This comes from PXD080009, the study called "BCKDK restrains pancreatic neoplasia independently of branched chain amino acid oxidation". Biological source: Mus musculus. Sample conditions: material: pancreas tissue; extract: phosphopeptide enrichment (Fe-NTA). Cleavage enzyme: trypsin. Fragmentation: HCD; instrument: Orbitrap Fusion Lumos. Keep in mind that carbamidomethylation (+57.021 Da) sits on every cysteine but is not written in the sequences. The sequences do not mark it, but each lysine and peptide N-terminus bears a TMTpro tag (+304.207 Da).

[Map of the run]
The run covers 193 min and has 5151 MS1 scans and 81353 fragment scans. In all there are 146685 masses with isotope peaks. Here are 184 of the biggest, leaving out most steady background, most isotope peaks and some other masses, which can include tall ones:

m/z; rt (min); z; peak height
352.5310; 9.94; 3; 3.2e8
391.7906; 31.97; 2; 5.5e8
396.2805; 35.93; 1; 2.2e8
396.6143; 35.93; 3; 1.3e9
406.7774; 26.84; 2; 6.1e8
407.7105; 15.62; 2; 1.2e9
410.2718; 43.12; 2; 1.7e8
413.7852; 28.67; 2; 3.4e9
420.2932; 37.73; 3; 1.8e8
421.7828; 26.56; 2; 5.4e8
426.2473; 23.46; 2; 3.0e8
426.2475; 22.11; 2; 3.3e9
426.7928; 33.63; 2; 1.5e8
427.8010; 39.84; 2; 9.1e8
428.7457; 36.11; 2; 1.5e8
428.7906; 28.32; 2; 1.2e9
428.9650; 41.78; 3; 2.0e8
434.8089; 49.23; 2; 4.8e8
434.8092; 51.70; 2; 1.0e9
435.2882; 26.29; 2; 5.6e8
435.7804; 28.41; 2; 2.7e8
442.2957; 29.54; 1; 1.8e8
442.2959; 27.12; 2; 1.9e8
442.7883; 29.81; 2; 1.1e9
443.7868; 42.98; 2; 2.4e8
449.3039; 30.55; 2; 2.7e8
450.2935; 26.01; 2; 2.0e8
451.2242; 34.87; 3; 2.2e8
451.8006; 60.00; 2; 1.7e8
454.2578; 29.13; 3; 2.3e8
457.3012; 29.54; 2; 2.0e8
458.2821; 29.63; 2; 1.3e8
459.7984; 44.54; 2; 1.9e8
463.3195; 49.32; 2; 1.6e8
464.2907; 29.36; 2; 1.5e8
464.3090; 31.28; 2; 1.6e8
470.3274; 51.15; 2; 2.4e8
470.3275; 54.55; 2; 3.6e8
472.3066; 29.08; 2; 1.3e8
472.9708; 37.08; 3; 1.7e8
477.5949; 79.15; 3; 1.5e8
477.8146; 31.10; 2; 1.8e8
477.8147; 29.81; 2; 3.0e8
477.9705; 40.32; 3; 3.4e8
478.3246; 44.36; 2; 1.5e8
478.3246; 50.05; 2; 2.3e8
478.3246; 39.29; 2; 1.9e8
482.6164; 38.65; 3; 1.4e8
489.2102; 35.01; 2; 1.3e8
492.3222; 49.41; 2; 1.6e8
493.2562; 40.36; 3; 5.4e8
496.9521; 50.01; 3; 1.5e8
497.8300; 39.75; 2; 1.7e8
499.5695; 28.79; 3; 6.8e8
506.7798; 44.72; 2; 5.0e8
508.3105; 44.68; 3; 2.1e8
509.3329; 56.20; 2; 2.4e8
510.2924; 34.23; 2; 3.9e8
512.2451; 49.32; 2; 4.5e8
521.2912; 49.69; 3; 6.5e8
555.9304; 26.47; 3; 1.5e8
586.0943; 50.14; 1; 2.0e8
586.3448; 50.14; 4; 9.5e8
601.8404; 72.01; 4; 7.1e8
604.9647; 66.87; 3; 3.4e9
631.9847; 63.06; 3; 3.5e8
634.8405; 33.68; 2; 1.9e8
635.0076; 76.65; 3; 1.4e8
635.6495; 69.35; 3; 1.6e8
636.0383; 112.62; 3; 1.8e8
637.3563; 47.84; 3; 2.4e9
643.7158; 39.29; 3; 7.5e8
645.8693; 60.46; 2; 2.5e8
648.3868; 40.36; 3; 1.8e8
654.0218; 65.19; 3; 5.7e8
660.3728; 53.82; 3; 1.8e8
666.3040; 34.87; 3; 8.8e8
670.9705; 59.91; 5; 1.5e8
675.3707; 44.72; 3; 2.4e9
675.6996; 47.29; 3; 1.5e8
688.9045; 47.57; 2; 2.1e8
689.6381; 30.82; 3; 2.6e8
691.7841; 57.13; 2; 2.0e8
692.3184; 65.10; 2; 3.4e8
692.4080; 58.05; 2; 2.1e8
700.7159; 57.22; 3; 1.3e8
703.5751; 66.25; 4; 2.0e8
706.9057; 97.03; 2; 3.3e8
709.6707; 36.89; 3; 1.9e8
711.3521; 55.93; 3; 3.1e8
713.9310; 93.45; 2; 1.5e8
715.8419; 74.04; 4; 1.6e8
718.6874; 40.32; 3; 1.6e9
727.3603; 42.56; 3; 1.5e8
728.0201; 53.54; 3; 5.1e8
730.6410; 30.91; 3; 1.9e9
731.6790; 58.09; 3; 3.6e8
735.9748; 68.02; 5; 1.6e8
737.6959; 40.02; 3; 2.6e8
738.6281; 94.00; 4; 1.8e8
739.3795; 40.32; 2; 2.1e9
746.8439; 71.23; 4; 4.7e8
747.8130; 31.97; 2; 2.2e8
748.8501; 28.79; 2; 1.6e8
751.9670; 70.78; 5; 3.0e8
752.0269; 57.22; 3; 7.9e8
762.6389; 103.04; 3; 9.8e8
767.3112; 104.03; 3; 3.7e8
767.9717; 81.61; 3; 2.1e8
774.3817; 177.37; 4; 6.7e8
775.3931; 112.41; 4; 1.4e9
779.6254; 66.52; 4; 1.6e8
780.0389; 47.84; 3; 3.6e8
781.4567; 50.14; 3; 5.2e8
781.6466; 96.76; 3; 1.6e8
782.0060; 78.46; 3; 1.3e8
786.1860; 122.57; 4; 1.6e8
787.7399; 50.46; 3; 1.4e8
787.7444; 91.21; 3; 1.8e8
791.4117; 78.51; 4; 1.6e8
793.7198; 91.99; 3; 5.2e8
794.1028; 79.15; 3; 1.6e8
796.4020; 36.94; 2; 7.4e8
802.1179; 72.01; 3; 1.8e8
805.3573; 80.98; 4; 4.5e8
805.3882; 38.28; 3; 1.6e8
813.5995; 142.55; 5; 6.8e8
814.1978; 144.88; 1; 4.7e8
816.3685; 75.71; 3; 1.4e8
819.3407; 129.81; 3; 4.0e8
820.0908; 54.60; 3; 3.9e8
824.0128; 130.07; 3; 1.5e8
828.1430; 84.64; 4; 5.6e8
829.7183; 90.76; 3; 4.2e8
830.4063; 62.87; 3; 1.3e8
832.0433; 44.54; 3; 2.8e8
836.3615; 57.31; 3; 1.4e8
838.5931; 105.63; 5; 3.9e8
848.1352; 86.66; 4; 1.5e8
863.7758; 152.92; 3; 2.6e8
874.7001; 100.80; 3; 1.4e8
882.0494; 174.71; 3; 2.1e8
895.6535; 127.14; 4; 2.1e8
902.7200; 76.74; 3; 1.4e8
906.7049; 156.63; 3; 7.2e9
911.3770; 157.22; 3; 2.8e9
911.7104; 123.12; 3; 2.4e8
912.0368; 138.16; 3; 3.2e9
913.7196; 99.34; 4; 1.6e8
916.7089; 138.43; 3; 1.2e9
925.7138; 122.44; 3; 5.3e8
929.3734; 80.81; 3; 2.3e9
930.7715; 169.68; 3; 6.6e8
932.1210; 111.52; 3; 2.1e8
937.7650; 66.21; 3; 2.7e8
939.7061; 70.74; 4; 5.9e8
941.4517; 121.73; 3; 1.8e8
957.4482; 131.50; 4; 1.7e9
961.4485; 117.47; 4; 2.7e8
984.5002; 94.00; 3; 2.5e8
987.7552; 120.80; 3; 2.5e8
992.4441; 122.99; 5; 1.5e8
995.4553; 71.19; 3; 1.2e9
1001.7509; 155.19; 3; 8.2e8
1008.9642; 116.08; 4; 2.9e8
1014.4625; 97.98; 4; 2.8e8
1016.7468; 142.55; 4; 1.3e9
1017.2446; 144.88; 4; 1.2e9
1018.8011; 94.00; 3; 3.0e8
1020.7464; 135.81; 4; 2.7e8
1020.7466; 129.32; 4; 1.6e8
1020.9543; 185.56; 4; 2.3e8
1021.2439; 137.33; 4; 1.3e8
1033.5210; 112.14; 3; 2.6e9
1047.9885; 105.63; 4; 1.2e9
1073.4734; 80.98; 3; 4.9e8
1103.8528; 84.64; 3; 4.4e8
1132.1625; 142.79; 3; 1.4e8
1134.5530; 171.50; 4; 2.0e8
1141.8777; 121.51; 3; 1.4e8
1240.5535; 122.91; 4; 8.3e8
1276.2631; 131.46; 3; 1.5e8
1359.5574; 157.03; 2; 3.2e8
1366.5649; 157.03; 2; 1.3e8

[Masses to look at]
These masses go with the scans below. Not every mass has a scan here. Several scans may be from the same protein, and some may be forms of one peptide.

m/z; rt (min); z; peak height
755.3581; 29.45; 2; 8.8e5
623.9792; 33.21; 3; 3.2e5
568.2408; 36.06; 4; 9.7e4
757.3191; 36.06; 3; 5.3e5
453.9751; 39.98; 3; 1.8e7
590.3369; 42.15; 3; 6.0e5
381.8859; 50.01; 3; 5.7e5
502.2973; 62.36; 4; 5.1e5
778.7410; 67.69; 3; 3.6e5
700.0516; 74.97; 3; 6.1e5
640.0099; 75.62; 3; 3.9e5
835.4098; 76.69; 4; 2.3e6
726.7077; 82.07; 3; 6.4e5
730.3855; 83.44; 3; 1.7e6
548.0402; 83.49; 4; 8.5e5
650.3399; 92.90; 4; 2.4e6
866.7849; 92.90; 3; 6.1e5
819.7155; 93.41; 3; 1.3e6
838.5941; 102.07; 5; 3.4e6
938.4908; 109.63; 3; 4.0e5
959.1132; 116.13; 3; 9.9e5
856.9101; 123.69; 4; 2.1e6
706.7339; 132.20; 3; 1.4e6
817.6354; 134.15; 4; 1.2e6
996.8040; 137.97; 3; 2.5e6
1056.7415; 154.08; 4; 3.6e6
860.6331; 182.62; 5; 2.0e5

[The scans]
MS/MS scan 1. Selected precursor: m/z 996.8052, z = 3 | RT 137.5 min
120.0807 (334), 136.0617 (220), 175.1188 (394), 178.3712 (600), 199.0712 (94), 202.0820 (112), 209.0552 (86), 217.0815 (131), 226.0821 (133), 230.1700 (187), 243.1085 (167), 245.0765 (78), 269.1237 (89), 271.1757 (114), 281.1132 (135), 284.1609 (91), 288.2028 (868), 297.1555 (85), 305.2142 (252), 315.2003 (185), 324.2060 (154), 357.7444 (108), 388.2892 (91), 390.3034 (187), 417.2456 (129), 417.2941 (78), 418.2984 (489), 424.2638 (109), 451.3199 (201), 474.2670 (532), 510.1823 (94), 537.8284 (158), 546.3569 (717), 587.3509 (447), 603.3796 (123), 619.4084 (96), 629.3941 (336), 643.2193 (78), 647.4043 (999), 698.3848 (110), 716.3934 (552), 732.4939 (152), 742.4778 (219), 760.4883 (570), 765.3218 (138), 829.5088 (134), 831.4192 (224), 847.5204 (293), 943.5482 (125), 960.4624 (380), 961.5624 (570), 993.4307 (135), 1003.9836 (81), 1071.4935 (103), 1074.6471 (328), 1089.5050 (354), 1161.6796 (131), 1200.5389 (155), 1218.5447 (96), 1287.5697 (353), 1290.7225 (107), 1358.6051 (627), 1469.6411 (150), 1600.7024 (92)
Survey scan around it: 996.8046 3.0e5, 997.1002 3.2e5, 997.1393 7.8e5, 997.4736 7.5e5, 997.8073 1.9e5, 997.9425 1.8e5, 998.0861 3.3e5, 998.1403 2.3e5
Putative IDs:
#1 LQTISNLSENQAS[+79.9663]EEEDELGELR [99%]
From: Protein phosphatase 1 regulatory subunit 1B (Ppp1r1b, Q60829)
Assigned peaks:
y1: 175.1188
y2: 288.2028
y3: 417.2456
y4: 474.2670
y5: 587.3509
y6: 716.3934
y7: 831.4192
y8: 960.4624
y9: 1089.5050
y10: 1218.5447
b1: 418.2984
b2: 546.3569
b3: 647.4043
b4: 760.4883
b5: 847.5204
b6: 961.5624
b7: 1074.6471
b8: 1161.6796
b9: 1290.7225
y2-NH3: 271.1757
y6-H2O: 698.3848
y9-H2O: 1071.4935
y10-H2O: 1200.5389
y11-H3PO4: 1287.5697
y12-H3PO4: 1358.6051
y14-H3PO4: 1600.7024
b3-H2O: 629.3941
b4-H2O: 742.4778
b5-H2O: 829.5088
b6-H2O: 943.5482
a1: 390.3034
a3: 619.4084
a4: 732.4939
internal-SE-H2O: 199.0712
internal-SN: 202.0820
internal-SE: 217.0815
internal-NQ: 243.1085
internal-ED: 245.0765
intact tag: 305.2142

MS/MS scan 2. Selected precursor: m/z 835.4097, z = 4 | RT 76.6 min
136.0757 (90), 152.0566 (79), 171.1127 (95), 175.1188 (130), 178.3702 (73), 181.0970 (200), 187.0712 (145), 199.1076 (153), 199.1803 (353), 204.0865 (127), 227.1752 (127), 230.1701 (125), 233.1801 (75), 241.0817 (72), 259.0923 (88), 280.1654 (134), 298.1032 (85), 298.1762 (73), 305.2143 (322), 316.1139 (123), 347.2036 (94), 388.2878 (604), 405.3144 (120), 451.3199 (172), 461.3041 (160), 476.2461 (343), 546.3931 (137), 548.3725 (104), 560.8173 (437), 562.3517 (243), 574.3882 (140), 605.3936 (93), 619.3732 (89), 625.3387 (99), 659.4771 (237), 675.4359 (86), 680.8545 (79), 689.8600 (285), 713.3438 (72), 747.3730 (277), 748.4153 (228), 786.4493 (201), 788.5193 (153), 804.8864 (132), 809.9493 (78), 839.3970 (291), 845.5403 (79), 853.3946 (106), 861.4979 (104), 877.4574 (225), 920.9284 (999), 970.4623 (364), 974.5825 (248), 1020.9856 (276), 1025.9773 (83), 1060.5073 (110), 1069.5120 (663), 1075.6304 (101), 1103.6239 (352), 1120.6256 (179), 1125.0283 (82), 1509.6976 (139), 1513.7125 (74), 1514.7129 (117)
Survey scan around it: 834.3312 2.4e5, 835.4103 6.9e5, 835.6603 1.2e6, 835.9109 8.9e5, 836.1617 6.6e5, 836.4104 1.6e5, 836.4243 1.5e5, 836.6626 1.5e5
Putative IDs: none found

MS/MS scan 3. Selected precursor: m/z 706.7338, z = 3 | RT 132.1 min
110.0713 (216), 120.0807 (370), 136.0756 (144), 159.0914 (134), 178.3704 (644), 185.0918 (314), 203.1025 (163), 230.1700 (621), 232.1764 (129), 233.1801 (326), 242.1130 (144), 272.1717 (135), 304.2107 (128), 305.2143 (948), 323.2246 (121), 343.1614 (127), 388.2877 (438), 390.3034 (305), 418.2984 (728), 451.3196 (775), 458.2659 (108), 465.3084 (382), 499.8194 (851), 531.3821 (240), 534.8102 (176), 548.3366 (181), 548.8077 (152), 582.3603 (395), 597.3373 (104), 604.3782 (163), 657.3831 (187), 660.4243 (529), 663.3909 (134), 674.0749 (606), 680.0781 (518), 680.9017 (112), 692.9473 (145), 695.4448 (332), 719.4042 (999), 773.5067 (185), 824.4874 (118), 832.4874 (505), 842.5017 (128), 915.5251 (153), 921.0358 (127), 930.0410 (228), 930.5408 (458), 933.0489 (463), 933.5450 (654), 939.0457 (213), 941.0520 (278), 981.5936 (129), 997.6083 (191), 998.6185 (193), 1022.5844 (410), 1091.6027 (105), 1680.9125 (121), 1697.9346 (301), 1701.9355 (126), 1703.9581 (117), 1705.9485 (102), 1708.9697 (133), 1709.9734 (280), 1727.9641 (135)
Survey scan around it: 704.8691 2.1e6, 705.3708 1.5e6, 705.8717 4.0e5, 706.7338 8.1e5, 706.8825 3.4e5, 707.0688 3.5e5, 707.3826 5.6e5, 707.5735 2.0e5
Putative IDs:
#1 LLELRS[+79.9663]PTELMK [99%]
From: Centrosome-associated protein 350 (Cep350, E9Q309)
Assigned peaks:
y1: 451.3196
y2: 582.3603
y3: 695.4448
y4: 824.4874
y6: 1022.5844
b1: 418.2984
b2: 531.3821
b3: 660.4243
b4: 773.5067
b5^2: 465.3084
b6^2: 548.8077
b7^2: 597.3373
y7-H3PO4: 1091.6027
y9-H3PO4^2: 680.9017
b6-H3PO4^2: 499.8194
b9-H3PO4^2: 663.3909
a1: 390.3034
precursor-H3PO4^3: 674.0749
intact tag: 305.2143

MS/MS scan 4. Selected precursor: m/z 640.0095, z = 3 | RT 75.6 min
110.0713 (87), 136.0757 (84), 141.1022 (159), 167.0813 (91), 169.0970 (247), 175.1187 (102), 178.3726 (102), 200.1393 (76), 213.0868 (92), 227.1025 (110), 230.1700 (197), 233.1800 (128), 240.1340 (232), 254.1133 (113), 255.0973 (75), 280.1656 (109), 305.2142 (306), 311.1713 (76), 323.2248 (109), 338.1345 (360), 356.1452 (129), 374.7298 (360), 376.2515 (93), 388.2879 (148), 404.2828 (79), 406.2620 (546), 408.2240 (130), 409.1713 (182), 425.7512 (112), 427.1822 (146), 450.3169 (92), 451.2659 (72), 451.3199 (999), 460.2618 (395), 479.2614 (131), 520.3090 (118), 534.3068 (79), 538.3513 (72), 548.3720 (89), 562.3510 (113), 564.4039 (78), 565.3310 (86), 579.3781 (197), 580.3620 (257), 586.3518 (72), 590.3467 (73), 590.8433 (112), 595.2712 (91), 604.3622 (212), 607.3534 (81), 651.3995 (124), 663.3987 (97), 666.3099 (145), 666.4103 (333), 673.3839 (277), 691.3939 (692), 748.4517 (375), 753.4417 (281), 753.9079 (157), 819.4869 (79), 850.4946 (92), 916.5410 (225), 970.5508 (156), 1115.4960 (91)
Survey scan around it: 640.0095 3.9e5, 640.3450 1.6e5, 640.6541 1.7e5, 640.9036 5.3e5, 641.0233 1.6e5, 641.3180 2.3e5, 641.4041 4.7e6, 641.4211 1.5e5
Putative IDs:
#1 TPTSPLS[+79.9663]PSSQK [99%]
From: Centrosome-associated protein 350 (Cep350, E9Q309)
Assigned peaks:
y1: 451.3199
y2: 579.3781
y3: 666.4103
y4: 753.4417
y5: 850.4946
y5^2: 425.7512
b1: 406.2620
b3: 604.3622
b4: 691.3939
y2-NH3: 562.3510
y6-H3PO4^2: 460.2618
y8-H3PO4^2: 565.3310
b3-H2O: 586.3518
b4-H2O: 673.3839
b7-H3PO4: 970.5508
a4: 663.3987
precursor-H3PO4^3: 607.3534
intact tag: 305.2142

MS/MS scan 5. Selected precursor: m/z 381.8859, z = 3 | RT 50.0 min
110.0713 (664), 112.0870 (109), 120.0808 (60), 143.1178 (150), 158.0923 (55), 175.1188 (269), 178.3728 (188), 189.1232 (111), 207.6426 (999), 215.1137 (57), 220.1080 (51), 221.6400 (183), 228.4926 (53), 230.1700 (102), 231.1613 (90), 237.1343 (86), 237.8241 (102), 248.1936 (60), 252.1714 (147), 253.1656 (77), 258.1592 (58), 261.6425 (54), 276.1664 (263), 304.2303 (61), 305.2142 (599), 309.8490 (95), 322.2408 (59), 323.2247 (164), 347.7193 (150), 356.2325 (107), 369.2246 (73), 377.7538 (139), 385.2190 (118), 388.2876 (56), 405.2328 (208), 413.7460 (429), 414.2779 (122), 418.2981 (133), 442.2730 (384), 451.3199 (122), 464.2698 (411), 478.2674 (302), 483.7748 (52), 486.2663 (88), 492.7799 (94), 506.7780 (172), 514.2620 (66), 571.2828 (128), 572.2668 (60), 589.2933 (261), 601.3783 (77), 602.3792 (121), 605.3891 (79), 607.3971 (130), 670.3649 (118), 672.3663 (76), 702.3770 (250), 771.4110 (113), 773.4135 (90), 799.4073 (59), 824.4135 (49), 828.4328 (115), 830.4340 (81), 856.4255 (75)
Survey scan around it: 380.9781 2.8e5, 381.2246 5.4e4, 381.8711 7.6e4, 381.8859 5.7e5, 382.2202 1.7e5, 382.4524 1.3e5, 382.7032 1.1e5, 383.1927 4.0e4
Putative IDs:
#1 HLRDEGL [99%]
From: Vesicle-associated membrane protein-associated protein A (Vapa, Q9WV55)
Assigned peaks:
y2: 189.1232
y5: 589.2933
y6: 702.3770
b1: 442.2730
b1^2: 221.6400
b3^2: 356.2325
b4^2: 413.7460
b5^2: 478.2674
b6^2: 506.7780
y5-H2O: 571.2828
y5-NH3: 572.2668
b3-NH3^2: 347.7193
b4-NH3^2: 405.2328
a1: 414.2779
internal-LRD: 385.2190
internal-LRDE: 514.2620
imm H: 110.0713
imm R-NH3: 112.0870
intact tag: 305.2142

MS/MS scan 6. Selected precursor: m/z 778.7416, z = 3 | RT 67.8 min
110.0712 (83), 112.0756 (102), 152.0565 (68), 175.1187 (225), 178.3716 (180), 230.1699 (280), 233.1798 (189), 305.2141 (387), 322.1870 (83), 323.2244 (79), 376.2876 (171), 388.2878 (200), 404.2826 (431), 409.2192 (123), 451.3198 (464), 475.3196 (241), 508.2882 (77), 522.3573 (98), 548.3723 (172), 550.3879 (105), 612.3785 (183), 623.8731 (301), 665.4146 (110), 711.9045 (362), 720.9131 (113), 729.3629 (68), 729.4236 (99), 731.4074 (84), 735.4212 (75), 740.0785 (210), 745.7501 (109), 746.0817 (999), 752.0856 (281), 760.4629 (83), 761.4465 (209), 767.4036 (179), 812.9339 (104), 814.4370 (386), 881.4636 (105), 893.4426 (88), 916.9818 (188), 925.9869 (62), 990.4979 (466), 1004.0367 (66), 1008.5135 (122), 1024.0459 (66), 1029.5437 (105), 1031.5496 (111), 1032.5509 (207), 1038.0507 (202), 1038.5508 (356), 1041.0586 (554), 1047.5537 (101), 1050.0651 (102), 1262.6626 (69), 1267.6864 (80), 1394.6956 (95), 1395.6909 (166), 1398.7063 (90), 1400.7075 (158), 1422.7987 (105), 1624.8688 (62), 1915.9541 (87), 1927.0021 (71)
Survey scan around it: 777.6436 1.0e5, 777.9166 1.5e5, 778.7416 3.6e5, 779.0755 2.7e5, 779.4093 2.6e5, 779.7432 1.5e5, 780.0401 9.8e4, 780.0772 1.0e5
Putative IDs:
#1 VAHSDKPGS[+79.9663]TSAVSFR [99%]
From: Vesicle-associated membrane protein-associated protein A (Vapa, Q9WV55)
Assigned peaks:
y1: 175.1187
y2: 322.1870
y3: 409.2192
y4: 508.2882
y7: 767.4036
b1: 404.2826
b2: 475.3196
b3: 612.3785
b5: 814.4370
b6^2: 623.8731
y9-H3PO4: 893.4426
y10-H3PO4: 990.4979
y11-H3PO4: 1422.7987
y11-H3PO4^2: 711.9045
y13-H3PO4: 1624.8688
y13-H3PO4^2: 812.9339
y14-H3PO4^2: 881.4636
y15-H3PO4^2: 916.9818
b9-H3PO4^2: 735.4212
a1: 376.2876
precursor-H3PO4^3: 746.0817
imm H: 110.0712
intact tag: 305.2141

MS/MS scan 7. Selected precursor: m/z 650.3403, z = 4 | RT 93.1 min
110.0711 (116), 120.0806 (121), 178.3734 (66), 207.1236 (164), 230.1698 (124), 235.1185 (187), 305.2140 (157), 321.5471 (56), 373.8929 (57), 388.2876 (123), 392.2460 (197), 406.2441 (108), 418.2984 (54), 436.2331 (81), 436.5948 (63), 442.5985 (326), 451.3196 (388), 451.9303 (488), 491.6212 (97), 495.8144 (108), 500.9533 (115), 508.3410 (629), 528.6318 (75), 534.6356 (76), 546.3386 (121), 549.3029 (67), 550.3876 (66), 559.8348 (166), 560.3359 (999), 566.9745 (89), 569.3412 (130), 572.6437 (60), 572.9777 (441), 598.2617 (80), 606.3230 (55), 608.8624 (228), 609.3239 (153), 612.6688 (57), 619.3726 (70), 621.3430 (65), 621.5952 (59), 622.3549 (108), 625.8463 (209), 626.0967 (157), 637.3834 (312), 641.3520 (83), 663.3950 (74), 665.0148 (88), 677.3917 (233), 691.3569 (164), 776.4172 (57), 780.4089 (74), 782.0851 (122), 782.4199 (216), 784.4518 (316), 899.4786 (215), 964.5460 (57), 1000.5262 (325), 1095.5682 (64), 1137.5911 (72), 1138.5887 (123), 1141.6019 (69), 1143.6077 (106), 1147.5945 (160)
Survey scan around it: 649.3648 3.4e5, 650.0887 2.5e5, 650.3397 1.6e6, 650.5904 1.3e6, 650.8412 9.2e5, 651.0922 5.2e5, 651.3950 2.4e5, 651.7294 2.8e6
Putative IDs:
#1 SPS[+79.9663]KEPHFTDFEGK [85%]
#2 S[+79.9663]PSKEPHFTDFEGK [10%]
The peaks do not settle the modification site.
From: Sodium-coupled neutral amino acid transporter 3 (Slc38a3, Q9DCP2)
Assigned peaks, taking the likeliest candidate:
y1: 451.3196
y2: 508.3410
y3: 637.3834
y4: 784.4518
y5: 899.4786
y6: 1000.5262
y7: 1147.5945
y9^2: 691.3569
b1: 392.2460
b5^2: 609.3239
y3-H2O: 619.3726
b4-H3PO4^2: 495.8144
b5-H3PO4^2: 560.3359
b6-H3PO4^2: 608.8624
b7-H3PO4^2: 677.3917
precursor-H3PO4^4: 625.8463
internal-PH-CO: 207.1236
internal-PH: 235.1185
internal-PHFTD: 598.2617
imm H: 110.0711
imm F: 120.0806
intact tag: 305.2140
precursor-H3PO4^4 13C: 626.0967

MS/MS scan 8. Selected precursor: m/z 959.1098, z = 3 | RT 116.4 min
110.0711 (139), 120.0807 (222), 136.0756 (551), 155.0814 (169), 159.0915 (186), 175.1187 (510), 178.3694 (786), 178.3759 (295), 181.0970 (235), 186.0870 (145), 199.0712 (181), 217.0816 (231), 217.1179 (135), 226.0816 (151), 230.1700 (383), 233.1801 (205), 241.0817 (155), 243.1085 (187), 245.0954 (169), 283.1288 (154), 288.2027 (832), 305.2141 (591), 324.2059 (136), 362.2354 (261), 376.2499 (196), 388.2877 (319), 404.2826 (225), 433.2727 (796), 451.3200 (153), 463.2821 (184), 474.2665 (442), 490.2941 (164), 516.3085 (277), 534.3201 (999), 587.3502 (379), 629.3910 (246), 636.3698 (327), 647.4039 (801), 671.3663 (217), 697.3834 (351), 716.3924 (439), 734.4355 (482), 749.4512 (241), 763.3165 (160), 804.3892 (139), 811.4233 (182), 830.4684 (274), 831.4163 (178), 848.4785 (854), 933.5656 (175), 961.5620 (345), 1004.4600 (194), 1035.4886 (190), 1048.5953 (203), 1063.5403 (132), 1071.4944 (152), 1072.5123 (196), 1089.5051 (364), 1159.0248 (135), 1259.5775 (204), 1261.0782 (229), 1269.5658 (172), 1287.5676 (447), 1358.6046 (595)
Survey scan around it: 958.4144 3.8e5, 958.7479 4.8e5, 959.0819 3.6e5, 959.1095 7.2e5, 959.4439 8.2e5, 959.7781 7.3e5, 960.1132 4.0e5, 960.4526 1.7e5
Relative to scan 1, this peptide measures about 113.09 Da lighter. Recurring here: that scan's y1, y2, y4, y5, y6, y7 and y9. Moved by the same mass: that scan's b2 to 433.2727 (b1 here), b3 to 534.3201 (b2 here), b4 to 647.4039 (b3 here), b5 to 734.4355 (b4 here), b6 to 848.4785 (b5 here).
Putative IDs:
#1 QTISNLSENQAS[+79.9663]EEEDELGELR [99%]
From: Protein phosphatase 1 regulatory subunit 1B (Ppp1r1b, Q60829)
Assigned peaks:
y1: 175.1187
y2: 288.2027
y4: 474.2665
y5: 587.3502
y6: 716.3924
y7: 831.4163
y9: 1089.5051
b1: 433.2727
b2: 534.3201
b3: 647.4039
b4: 734.4355
b5: 848.4785
b6: 961.5620
b7: 1048.5953
y9-H2O: 1071.4944
y11-H3PO4: 1287.5676
y12-H3PO4: 1358.6046
b2-H2O: 516.3085
b3-H2O: 629.3910
b5-H2O: 830.4684
a6: 933.5656
internal-SE-H2O: 199.0712
internal-SE: 217.0816
internal-NQ: 243.1085
intact tag: 305.2141

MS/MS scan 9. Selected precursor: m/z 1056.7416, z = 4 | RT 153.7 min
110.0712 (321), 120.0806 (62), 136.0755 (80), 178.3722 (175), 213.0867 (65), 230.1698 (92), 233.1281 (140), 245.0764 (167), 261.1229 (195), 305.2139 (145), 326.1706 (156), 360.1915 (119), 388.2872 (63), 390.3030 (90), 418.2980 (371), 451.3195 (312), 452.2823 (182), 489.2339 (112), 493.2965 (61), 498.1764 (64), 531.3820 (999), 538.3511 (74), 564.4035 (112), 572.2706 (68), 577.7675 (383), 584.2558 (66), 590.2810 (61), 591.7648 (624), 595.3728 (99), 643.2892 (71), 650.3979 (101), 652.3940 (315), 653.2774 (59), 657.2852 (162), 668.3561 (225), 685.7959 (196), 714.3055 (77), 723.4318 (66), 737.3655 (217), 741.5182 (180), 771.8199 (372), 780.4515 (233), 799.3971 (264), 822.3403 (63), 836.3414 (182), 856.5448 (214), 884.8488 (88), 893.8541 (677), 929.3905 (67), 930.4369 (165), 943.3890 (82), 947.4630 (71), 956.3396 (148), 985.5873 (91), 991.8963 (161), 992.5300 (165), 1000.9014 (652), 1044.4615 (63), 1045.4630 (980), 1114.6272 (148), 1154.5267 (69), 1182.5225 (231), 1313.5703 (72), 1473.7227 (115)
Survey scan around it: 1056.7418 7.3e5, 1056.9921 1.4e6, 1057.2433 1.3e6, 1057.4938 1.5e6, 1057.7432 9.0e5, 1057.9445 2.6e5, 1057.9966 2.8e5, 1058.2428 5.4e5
Putative IDs:
#1 LIPLDEECAMDETPYVETLEPGGSGGS[+79.9663]PDGAGGSK [65%]
#2 LIPLDEECAMDETPYVETLEPGGS[+79.9663]GGSPDGAGGSK [20%]
The peaks do not settle the modification site.
From: Serine/threonine-protein phosphatase 1 regulatory subunit 10 (Ppp1r10, Q80W00)
Assigned peaks, taking the likeliest candidate:
y1: 451.3195
y2: 538.3511
y3: 595.3728
y4: 652.3940
y5: 723.4318
y6: 780.4515
y8: 992.5300
b1: 418.2980
b2: 531.3820
b4: 741.5182
b5: 856.5448
b6: 985.5873
b7: 1114.6272
y15-H3PO4: 1473.7227
y15-H3PO4^2: 737.3655
a1: 390.3030
internal-PLD: 326.1706
internal-PYV: 360.1915
internal-PYVE: 489.2339
internal-PLDEE: 584.2558
internal-PYVET: 590.2810
imm Y: 136.0755
intact tag: 305.2139

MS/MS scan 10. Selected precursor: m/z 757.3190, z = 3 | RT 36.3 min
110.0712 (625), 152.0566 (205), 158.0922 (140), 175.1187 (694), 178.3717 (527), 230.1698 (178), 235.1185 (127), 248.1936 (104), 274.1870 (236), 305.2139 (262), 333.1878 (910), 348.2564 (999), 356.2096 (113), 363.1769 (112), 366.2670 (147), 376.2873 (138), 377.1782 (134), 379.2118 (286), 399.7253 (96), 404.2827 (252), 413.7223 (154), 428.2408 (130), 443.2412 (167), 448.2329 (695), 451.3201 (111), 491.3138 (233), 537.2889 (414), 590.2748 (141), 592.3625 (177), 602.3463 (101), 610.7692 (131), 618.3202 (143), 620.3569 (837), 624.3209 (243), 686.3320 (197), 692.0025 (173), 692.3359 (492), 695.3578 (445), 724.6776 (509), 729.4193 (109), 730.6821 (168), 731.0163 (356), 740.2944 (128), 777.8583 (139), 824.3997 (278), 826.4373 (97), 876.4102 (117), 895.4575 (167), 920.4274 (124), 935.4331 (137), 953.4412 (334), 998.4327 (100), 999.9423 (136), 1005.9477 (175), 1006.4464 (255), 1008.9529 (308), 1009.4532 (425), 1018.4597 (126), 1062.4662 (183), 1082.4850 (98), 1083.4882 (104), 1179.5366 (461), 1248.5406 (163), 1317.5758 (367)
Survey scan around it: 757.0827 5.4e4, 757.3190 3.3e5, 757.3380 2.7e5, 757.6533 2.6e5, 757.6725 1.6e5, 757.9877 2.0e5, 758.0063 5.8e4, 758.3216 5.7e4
Putative IDs:
#1 VSEHS[+79.9663]S[+79.9663]PEEEASPHQR [99%]
From: Protein phosphatase 1 regulatory subunit 1B (Ppp1r1b, Q60829)
Assigned peaks:
y1: 175.1187
y4: 537.2889
y5: 624.3209
y6: 695.3578
y7: 824.3997
y8: 953.4412
y9: 1082.4850
y10: 1179.5366
y10^2: 590.2748
b1: 404.2827
b2: 491.3138
b3: 620.3569
b4^2: 379.2118
y1-NH3: 158.0922
y8-H2O: 935.4331
b3-H2O: 602.3463
b5-H3PO4: 826.4373
b5-H3PO4^2: 413.7223
a1: 376.2873
a3: 592.3625
internal-PHQ: 363.1769
imm H: 110.0712
intact tag: 305.2139
y9 13C: 1083.4882

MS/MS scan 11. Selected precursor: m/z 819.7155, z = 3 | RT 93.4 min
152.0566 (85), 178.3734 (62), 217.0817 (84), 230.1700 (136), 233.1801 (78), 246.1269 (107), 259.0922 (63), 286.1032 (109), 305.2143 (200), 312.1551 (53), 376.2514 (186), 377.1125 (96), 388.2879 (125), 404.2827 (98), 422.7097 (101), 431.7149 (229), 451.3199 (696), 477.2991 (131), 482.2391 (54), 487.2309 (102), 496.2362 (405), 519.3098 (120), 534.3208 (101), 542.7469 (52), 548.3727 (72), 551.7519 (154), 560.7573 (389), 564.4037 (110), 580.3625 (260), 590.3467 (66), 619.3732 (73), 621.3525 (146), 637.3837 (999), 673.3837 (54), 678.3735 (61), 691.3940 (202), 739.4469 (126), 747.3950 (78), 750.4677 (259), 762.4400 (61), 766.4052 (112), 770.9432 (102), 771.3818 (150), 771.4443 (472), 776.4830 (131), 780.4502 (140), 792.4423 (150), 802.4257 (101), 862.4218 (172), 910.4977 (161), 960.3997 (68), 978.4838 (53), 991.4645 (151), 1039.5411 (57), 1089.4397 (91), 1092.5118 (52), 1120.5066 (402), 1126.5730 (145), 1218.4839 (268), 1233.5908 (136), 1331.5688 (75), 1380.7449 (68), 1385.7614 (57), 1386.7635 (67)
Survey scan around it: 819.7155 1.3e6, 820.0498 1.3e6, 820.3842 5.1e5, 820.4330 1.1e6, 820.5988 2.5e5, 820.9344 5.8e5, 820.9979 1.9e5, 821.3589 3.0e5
Putative IDs:
#1 ATGSGS[+79.9663]DEEISECLGEK [99%]
From: Centrosome-associated protein 350 (Cep350, E9Q309)
Assigned peaks:
y1: 451.3199
y2: 580.3625
y3: 637.3837
y4: 750.4677
y5: 910.4977
y6: 1039.5411
y7: 1126.5730
b1: 376.2514
b2: 477.2991
b3: 534.3208
b4: 621.3525
b5: 678.3735
b7: 960.3997
b8: 1089.4397
b9: 1218.4839
b10: 1331.5688
y3-H2O: 619.3732
b6-H3PO4: 747.3950
b7-H3PO4: 862.4218
b8-H3PO4: 991.4645
b9-H3PO4: 1120.5066
b10-H3PO4: 1233.5908
internal-SE: 217.0817
internal-EE: 259.0922
internal-SEC: 377.1125
intact tag: 305.2143

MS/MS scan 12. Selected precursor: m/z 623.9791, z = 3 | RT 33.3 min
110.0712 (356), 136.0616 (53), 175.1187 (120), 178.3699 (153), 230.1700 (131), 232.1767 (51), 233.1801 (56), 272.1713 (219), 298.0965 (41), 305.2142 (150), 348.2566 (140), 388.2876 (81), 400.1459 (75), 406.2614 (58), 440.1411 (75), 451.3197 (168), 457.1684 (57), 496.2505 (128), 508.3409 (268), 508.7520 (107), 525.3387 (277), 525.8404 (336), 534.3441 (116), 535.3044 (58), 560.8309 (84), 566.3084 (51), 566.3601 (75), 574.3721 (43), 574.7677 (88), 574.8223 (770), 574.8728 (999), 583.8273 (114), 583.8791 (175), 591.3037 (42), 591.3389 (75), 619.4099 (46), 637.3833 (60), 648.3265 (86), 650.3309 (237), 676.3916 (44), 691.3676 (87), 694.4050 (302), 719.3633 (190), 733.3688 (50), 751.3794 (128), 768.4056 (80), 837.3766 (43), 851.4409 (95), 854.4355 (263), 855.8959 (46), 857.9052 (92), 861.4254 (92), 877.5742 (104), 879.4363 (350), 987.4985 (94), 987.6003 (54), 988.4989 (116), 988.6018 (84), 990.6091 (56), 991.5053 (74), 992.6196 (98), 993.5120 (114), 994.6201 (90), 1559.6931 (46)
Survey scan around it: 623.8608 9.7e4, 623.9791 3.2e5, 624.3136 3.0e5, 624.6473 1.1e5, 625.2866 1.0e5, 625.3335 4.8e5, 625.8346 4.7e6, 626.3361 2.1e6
Putative IDs:
#1 TEDTQHCGEGK [99%]
From: Sodium-coupled neutral amino acid transporter 3 (Slc38a3, Q9DCP2)
Assigned peaks:
y1: 451.3197
y2: 508.3409
y3: 637.3833
y4: 694.4050
y5: 854.4355
y6^2: 496.2505
b1: 406.2614
b2: 535.3044
b3: 650.3309
b4: 751.3794
b5: 879.4363
b6^2: 508.7520
y4-H2O: 676.3916
b4-H2O: 733.3688
b5-H2O: 861.4254
a5: 851.4409
imm H: 110.0712
intact tag: 305.2142

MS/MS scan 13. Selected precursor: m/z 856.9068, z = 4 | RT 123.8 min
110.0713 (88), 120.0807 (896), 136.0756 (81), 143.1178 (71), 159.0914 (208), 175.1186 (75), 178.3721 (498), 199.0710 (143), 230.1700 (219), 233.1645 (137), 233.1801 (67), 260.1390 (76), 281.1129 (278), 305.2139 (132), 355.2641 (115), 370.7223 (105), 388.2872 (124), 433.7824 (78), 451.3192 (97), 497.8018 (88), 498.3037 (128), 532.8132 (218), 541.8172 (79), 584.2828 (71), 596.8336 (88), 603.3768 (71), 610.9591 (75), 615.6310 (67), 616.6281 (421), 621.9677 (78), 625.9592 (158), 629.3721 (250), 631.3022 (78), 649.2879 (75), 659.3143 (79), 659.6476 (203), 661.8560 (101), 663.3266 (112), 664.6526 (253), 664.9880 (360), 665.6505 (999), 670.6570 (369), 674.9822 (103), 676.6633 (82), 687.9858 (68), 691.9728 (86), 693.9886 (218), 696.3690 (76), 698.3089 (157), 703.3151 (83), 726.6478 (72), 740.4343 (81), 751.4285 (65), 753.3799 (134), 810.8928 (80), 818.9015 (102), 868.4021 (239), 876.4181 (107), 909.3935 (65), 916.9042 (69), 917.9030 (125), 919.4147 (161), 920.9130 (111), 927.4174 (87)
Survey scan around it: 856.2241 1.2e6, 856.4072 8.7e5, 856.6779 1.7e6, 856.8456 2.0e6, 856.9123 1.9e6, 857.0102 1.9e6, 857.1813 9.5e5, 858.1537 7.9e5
Putative IDs: no confident match

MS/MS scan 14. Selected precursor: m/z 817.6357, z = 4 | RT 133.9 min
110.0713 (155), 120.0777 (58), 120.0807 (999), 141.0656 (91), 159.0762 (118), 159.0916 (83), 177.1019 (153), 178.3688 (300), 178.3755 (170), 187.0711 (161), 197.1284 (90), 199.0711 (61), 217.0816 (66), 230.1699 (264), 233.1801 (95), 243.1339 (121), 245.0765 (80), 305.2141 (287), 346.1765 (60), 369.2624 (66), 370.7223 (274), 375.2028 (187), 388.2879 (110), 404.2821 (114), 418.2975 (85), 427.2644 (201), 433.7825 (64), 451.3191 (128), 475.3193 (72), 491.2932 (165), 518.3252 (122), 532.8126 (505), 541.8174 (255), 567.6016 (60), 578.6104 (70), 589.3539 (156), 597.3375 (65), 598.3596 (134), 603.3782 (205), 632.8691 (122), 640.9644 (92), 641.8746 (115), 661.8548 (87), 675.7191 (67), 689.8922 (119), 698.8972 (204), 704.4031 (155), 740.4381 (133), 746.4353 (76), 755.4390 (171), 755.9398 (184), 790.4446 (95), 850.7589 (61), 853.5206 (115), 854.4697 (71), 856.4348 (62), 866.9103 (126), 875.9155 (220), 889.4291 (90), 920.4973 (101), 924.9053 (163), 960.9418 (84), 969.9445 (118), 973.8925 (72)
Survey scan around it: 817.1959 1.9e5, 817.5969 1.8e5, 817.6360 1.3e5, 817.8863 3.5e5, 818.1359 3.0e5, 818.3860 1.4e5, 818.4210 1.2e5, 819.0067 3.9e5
Putative IDs:
#1 AVQHLQTIS[+79.9663]NLSENQASEEEDELGEL [25%]
#2 AVQHLQTISNLSENQAS[+79.9663]EEEDELGEL [25%]
#3 AVQHLQT[+79.9663]ISNLSENQASEEEDELGEL [25%]
#4 AVQHLQTISNLS[+79.9663]ENQASEEEDELGEL [15%]
The peaks do not settle the modification site.
From: Protein phosphatase 1 regulatory subunit 1B (Ppp1r1b, Q60829)
Assigned peaks, taking the likeliest candidate:
b2: 475.3193
b3: 603.3782
b4: 740.4381
b4^2: 370.7223
b5: 853.5206
b5^2: 427.2644
b6^2: 491.2932
b7^2: 541.8174
b8^2: 598.3596
y2-H2O: 243.1339
b7-H2O^2: 532.8126
b8-H2O^2: 589.3539
b9-H3PO4^2: 632.8691
b10-H3PO4^2: 689.8922
b11-H3PO4^2: 746.4353
b13-H3PO4^2: 854.4697
imm H: 110.0713
intact tag: 305.2141

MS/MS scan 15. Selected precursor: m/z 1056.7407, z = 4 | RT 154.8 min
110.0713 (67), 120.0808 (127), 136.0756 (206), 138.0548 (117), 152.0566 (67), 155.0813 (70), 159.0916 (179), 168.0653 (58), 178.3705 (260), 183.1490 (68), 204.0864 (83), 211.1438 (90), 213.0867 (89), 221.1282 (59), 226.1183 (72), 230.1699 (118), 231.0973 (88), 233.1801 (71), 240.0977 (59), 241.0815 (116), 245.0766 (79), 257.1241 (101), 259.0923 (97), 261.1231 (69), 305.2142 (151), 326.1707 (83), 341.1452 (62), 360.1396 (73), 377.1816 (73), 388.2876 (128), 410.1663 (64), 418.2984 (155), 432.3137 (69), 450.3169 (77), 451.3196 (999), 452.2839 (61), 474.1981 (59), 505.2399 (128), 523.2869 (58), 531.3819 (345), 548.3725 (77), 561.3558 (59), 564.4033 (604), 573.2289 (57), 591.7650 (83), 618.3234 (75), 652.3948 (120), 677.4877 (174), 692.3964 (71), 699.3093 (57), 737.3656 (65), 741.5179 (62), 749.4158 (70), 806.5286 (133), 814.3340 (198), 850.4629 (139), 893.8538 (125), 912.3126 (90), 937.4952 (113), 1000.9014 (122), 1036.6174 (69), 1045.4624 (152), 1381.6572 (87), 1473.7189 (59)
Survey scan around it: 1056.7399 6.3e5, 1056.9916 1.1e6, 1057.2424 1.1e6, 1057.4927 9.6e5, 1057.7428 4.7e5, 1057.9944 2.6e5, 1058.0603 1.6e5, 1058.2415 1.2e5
Putative IDs:
#1 LIPLDEECAMDETPYVETLEPGGSGGS[+79.9663]PDGAGGSK [40%]
#2 LIPLDEECAMDETPYVETLEPGGS[+79.9663]GGSPDGAGGSK [10%]
The peaks do not settle the modification site.
From: Serine/threonine-protein phosphatase 1 regulatory subunit 10 (Ppp1r10, Q80W00), if the peptide is right
Assigned peaks, taking the likeliest candidate:
y1: 451.3196
y4: 652.3948
b1: 418.2984
b2: 531.3819
b4: 741.5179
y15-H3PO4: 1473.7189
y15-H3PO4^2: 737.3656
internal-PLD: 326.1707
internal-EPGG: 341.1452
imm Y: 136.0756
intact tag: 305.2142

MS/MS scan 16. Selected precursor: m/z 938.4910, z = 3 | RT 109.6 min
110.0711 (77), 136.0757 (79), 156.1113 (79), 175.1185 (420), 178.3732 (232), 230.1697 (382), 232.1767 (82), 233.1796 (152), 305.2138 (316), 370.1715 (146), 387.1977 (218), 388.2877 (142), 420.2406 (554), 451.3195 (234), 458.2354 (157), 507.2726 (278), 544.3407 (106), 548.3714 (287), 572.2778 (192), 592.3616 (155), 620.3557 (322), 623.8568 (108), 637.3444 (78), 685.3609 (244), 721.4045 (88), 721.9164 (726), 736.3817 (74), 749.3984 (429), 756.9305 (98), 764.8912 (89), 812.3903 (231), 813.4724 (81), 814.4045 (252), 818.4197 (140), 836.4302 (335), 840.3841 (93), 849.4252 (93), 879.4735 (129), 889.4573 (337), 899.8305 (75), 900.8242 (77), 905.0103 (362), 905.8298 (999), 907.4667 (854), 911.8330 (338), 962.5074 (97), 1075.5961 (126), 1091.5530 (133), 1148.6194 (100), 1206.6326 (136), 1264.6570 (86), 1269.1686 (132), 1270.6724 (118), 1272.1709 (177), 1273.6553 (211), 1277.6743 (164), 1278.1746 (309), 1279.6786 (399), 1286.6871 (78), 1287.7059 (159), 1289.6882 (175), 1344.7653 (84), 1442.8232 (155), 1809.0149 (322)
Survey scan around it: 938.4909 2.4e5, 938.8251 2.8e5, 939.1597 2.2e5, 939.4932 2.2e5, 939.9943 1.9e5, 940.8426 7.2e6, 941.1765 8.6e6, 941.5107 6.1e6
Putative IDs:
#1 DSLESAPSLS[+79.9663]PVKELNAPDR [98%]
From: Centrosome-associated protein 350 (Cep350, E9Q309)
Assigned peaks:
y1: 175.1185
y3: 387.1977
y4: 458.2354
y5: 572.2778
y6: 685.3609
y7: 814.4045
y8^2: 623.8568
y10: 1442.8232
y10^2: 721.9164
b1: 420.2406
b2: 507.2726
b3: 620.3557
b4: 749.3984
b5: 836.4302
b6: 907.4667
b8: 1091.5530
y3-NH3: 370.1715
y14-H3PO4: 1809.0149
y14-H3PO4^2: 905.0103
y19-H3PO4^2: 1148.6194
b5-H2O: 818.4197
b6-H2O: 889.4573
b10-H3PO4: 1273.6553
a3: 592.3616
a4: 721.4045
a6: 879.4735
precursor-H3PO4^3: 905.8298
intact tag: 305.2138

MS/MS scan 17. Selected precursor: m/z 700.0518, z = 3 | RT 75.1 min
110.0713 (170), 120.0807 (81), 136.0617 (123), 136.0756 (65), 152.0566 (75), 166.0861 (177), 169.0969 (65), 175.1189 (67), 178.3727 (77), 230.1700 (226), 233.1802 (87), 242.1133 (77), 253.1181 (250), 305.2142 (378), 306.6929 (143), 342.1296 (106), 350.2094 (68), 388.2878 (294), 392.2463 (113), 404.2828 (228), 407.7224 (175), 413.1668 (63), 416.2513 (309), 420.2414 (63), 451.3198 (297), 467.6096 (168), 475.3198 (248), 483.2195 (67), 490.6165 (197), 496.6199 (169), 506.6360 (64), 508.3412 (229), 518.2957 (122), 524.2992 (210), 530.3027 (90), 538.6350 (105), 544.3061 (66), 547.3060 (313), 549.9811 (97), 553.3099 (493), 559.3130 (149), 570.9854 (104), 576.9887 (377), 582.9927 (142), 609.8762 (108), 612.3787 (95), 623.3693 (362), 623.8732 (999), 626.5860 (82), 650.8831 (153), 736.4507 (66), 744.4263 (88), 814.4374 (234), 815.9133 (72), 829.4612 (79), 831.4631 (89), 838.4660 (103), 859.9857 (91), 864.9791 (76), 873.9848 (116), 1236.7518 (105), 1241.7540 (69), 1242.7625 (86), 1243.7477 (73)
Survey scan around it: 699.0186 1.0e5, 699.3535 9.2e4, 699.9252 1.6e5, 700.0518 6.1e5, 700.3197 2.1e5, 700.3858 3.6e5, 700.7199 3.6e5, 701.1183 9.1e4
Compared with scan 6, the neutral mass is about 236.07 Da lighter. Shared peaks include that scan's b1, b2, b3, b5 and b6^2.
Putative IDs:
#1 VAHSDKPGSTSAVSF [99%]
From: Vesicle-associated membrane protein-associated protein A (Vapa, Q9WV55)
Assigned peaks:
y1: 166.0861
y2: 253.1181
b1: 404.2828
b2: 475.3198
b3: 612.3787
b3^2: 306.6929
b4^2: 350.2094
b5: 814.4374
b5^2: 407.7224
b6^2: 623.8732
b9^2: 744.4263
b11^2: 838.4660
b12^2: 873.9848
b11-H2O^2: 829.4612
b12-H2O^2: 864.9791
internal-PGS: 242.1133
imm H: 110.0713
imm F: 120.0807
intact tag: 305.2142

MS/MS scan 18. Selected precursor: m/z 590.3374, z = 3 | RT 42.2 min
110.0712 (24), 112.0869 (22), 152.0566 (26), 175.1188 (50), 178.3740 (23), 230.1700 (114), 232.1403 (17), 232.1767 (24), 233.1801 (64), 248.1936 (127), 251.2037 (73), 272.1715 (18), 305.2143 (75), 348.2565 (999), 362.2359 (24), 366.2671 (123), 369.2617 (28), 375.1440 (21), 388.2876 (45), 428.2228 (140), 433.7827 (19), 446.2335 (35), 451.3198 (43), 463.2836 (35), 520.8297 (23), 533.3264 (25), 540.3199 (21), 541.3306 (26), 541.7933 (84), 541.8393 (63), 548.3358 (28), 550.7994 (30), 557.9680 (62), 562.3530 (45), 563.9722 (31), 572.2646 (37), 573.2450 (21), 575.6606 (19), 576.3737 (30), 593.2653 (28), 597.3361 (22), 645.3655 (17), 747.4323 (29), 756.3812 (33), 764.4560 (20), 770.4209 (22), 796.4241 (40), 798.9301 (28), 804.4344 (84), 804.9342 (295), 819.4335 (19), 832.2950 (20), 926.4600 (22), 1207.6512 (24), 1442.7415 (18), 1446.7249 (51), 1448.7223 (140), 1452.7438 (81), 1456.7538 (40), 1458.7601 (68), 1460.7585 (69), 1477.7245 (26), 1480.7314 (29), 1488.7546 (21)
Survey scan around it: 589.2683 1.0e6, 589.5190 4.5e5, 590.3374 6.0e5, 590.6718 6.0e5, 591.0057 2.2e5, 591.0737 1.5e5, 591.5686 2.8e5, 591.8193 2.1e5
Putative IDs:
#1 GTVGQKPTCGR [90%]
From: Protein phosphatase 1 regulatory subunit 1B (Ppp1r1b, Q60829)
Assigned peaks:
y1: 175.1188
y2: 232.1403
y8: 1207.6512
b1: 362.2359
b2: 463.2836
b3: 562.3530
b5: 747.4323
y3-NH3: 375.1440
y5-H2O: 572.2646
y5-NH3: 573.2450
imm R-NH3: 112.0869
intact tag: 305.2143

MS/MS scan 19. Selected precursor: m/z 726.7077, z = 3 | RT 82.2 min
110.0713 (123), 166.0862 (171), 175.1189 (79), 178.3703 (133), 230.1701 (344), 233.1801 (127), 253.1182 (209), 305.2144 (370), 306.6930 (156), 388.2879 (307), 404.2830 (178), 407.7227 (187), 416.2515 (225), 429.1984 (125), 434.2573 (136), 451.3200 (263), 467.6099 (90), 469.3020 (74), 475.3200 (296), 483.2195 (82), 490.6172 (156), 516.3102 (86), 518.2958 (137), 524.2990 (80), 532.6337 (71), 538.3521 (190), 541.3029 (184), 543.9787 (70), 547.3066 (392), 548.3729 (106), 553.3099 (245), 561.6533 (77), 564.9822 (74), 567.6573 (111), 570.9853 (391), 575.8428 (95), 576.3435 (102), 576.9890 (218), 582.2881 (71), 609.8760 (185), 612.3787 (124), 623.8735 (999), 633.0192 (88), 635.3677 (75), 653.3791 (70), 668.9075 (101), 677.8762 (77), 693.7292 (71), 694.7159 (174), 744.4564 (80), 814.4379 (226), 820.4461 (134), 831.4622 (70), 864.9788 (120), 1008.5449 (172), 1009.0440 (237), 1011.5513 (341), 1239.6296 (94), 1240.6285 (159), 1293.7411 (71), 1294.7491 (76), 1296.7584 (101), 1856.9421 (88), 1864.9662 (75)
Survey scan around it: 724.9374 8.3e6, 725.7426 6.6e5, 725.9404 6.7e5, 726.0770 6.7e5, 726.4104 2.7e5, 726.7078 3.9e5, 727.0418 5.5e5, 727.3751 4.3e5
Putative IDs:
#1 VAHSDKPGSTS[+79.9663]AVSF [45%]
#2 VAHSDKPGS[+79.9663]TSAVSF [35%]
#3 VAHSDKPGST[+79.9663]SAVSF [20%]
The peaks do not settle the modification site.
From: Vesicle-associated membrane protein-associated protein A (Vapa, Q9WV55)
Assigned peaks, taking the likeliest candidate:
y1: 166.0862
y2: 253.1182
b1: 404.2830
b2: 475.3200
b3: 612.3787
b3^2: 306.6930
b5: 814.4379
b5^2: 407.7227
b6^2: 623.8735
b12-H3PO4^2: 864.9788
internal-SDK: 635.3677
imm H: 110.0713
intact tag: 305.2144

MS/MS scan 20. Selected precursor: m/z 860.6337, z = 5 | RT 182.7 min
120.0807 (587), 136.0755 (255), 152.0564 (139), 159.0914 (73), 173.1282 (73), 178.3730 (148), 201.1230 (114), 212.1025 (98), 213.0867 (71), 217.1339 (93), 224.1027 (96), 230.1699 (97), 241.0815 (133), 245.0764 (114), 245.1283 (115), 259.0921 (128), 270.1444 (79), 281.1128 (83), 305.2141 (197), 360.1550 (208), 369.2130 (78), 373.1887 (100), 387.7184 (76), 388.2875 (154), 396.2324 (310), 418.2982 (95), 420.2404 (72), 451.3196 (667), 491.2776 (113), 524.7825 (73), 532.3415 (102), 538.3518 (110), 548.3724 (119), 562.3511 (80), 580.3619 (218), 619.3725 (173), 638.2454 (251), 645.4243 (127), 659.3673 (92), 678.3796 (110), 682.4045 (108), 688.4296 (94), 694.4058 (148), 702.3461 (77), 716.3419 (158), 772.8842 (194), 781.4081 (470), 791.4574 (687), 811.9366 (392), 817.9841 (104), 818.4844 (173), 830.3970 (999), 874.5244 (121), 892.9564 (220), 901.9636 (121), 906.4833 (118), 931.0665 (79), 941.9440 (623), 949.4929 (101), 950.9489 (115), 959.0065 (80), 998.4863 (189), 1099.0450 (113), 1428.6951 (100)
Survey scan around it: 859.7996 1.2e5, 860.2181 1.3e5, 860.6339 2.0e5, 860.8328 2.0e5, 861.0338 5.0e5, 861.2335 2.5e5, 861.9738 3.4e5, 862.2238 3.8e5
Putative IDs:
#1 YCVRPNS[+79.9663]GIIDPGSIVTVSVMLQPFDYDPNEK [90%]
From: Vesicle-associated membrane protein-associated protein A (Vapa, Q9WV55)
Assigned peaks:
y1: 451.3196
y2: 580.3619
y3: 694.4058
y4: 791.4574
y4^2: 396.2324
y5: 906.4833
y9: 1428.6951
b9^2: 716.3419
b10^2: 772.8842
b11^2: 830.3970
b14^2: 950.9489
y2-H2O: 562.3511
y4-NH3^2: 387.7184
b11-H3PO4^2: 781.4081
b14-H3PO4^2: 901.9636
b14-H2O^2: 941.9440
b15-H2O^2: 998.4863
b17-NH3^2: 1099.0450
internal-SI-CO: 173.1282
internal-SI: 201.1230
internal-PN: 212.1025
internal-DP: 213.0867
internal-PF-CO: 217.1339
internal-PF: 245.1283
internal-PFD: 360.1550
internal-MLQ: 373.1887
internal-PFDYD: 638.2454
imm F: 120.0807
imm Y: 136.0755
intact tag: 305.2141

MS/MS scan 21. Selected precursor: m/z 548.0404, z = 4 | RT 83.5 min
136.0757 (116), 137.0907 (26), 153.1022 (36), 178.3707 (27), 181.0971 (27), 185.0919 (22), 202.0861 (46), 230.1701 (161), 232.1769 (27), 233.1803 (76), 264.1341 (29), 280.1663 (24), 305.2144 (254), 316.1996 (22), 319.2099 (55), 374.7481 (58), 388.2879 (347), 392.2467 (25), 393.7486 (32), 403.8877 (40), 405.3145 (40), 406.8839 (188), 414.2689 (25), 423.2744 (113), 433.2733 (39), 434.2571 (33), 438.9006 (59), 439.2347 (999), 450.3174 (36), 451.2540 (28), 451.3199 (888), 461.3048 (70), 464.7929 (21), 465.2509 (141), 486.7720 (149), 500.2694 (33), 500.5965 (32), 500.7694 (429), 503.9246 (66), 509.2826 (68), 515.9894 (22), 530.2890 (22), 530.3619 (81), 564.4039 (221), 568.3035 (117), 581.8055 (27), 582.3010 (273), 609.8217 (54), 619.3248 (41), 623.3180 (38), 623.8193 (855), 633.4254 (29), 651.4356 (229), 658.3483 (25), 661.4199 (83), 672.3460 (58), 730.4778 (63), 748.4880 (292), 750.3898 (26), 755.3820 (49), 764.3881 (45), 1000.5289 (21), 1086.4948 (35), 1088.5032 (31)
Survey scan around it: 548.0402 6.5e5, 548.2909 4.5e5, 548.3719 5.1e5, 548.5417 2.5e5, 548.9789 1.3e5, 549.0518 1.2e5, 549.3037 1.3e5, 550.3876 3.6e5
Putative IDs:
#1 RPNPCAYT[+79.9663]PPSLK [99%]
From: Protein phosphatase 1 regulatory subunit 1B (Ppp1r1b, Q60829)
Assigned peaks:
y1: 451.3199
y2: 564.4039
y3: 651.4356
y4: 748.4880
y4^2: 374.7481
y5^2: 423.2744
b5^2: 465.2509
b6: 1000.5289
b6^2: 500.7694
b7^2: 582.3010
y3-H2O: 633.4254
y4-H2O: 730.4778
y5-H2O^2: 414.2689
y6-H3PO4^2: 464.7929
b8-H3PO4^2: 623.8193
b9-H3PO4^2: 672.3460
b11-H3PO4^2: 764.3881
internal-PS: 185.0919
imm Y: 136.0757
intact tag: 305.2144

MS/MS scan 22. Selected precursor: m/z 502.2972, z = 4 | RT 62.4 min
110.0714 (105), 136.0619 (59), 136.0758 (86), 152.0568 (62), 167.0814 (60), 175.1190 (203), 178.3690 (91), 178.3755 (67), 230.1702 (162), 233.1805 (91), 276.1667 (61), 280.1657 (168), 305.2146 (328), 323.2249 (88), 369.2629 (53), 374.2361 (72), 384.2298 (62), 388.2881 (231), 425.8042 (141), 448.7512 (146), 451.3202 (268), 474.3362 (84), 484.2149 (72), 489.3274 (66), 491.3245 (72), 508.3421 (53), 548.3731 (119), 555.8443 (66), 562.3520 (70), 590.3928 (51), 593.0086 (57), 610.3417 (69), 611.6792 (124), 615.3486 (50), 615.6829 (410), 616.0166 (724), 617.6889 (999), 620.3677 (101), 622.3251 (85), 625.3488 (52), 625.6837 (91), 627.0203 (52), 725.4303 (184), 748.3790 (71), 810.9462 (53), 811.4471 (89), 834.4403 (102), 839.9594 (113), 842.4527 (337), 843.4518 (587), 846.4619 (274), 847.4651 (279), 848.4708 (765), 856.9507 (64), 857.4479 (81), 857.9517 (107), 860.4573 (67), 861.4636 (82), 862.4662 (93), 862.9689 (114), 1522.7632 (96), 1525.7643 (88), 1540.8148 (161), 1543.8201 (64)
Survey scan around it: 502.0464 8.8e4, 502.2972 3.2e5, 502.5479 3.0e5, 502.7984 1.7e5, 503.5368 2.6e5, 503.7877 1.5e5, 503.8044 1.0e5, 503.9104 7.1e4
Putative IDs:
#1 KLMEECKR [90%]
From: Vesicle-associated membrane protein-associated protein A (Vapa, Q9WV55)
Assigned peaks:
y1: 175.1190
y3^2: 384.2298
y4^2: 448.7512
b1^2: 369.2629
b2^2: 425.8042
b3^2: 491.3245
b4^2: 555.8443
b5^2: 620.3677
y2-NH3: 590.3928
intact tag: 305.2146

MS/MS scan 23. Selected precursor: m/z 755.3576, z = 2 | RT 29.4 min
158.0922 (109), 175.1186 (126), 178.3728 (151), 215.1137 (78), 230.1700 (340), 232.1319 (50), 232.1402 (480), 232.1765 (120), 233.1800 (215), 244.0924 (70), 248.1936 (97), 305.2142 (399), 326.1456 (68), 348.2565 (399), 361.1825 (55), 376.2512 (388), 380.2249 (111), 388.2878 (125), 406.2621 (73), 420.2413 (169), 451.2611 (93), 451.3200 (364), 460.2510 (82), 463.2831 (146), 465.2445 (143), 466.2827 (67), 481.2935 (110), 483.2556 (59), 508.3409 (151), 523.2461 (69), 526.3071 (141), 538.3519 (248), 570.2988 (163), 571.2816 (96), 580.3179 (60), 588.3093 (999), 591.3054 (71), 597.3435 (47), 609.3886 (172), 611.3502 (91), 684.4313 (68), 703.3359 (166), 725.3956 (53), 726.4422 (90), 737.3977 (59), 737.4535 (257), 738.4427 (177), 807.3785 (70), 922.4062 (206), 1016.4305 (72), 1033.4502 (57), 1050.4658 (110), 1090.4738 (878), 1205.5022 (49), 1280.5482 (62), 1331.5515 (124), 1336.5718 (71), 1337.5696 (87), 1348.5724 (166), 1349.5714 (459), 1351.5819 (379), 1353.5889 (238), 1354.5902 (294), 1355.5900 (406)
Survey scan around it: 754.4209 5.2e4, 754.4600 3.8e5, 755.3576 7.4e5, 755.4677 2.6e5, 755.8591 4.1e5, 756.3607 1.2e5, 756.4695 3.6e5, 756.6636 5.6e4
Putative IDs:
#1 DGNSEDQVEGR [99%]
From: Protein phosphatase 1 regulatory subunit 1B (Ppp1r1b, Q60829)
Assigned peaks:
y1: 175.1186
y2: 232.1402
y3: 361.1825
y4: 460.2510
y5: 588.3093
y6: 703.3359
y9: 1033.4502
y10: 1090.4738
b1: 420.2413
b3: 591.3054
b5: 807.3785
b6: 922.4062
b7: 1050.4658
y1-NH3: 158.0922
y2-NH3: 215.1137
y5-H2O: 570.2988
y5-NH3: 571.2816
y9-NH3: 1016.4305
intact tag: 305.2142

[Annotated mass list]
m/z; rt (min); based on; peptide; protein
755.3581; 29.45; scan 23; DGNSEDQVEGR; Ppp1r1b
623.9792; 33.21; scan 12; TEDTQHCGEGK; Slc38a3
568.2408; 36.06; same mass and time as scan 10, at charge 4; VSEHS[+79.9663]S[+79.9663]PEEEASPHQR; Ppp1r1b
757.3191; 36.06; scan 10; VSEHS[+79.9663]S[+79.9663]PEEEASPHQR; Ppp1r1b
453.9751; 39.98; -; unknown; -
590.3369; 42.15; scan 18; GTVGQKPTCGR; Ppp1r1b
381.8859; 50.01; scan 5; HLRDEGL; Vapa
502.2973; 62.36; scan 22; KLMEECKR; Vapa
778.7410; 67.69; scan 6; VAHSDKPGS[+79.9663]TSAVSFR; Vapa
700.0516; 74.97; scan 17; VAHSDKPGSTSAVSF; Vapa
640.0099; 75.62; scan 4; TPTSPLS[+79.9663]PSSQK; Cep350
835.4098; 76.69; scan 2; unknown; -
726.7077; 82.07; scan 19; VAHSDKPGSTS[+79.9663]AVSF (site uncertain); Vapa
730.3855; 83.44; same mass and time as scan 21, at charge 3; RPNPCAYT[+79.9663]PPSLK; Ppp1r1b
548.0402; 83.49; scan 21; RPNPCAYT[+79.9663]PPSLK; Ppp1r1b
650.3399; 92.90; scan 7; SPS[+79.9663]KEPHFTDFEGK (site uncertain); Slc38a3
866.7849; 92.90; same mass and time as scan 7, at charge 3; SPS[+79.9663]KEPHFTDFEGK (site uncertain); Slc38a3
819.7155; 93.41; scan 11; ATGSGS[+79.9663]DEEISECLGEK; Cep350
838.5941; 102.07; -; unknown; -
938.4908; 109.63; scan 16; DSLESAPSLS[+79.9663]PVKELNAPDR; Cep350
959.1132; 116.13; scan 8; QTISNLSENQAS[+79.9663]EEEDELGELR; Ppp1r1b
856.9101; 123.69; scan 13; unknown; -
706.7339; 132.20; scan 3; LLELRS[+79.9663]PTELMK; Cep350
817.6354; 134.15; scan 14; AVQHLQTIS[+79.9663]NLSENQASEEEDELGEL (site uncertain); Ppp1r1b
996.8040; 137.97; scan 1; LQTISNLSENQAS[+79.9663]EEEDELGELR; Ppp1r1b
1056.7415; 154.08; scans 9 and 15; LIPLDEECAMDETPYVETLEPGGSGGS[+79.9663]PDGAGGSK (site uncertain); Ppp1r10
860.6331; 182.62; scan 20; YCVRPNS[+79.9663]GIIDPGSIVTVSVMLQPFDYDPNEK; Vapa

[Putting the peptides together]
- Scans 1, 8, 10, 14, 18, 21 and 23: 7 peptides of Protein phosphatase 1 regulatory subunit 1B (Ppp1r1b, Q60829). These scans cover residues 41-56, 68-107, 140-150 and 168-178 of its 194 residues.
- Scans 3, 4, 11 and 16: 4 peptides of Centrosome-associated protein 350 (Cep350, E9Q309). These scans cover residues 1253-1264, 2212-2231, 2416-2432 and 2445-2456 of its 3095 residues.
- Scans 5, 6, 17, 19, 20 and 22: 5 peptides of Vesicle-associated membrane protein-associated protein A (Vapa, Q9WV55). These scans cover residues 59-90, 174-181, 195-201 and 206-221 of its 249 residues.
- Scans 7 and 12: 2 peptides of Sodium-coupled neutral amino acid transporter 3 (Slc38a3, Q9DCP2). These scans cover residues 35-45 and 51-64 of its 505 residues.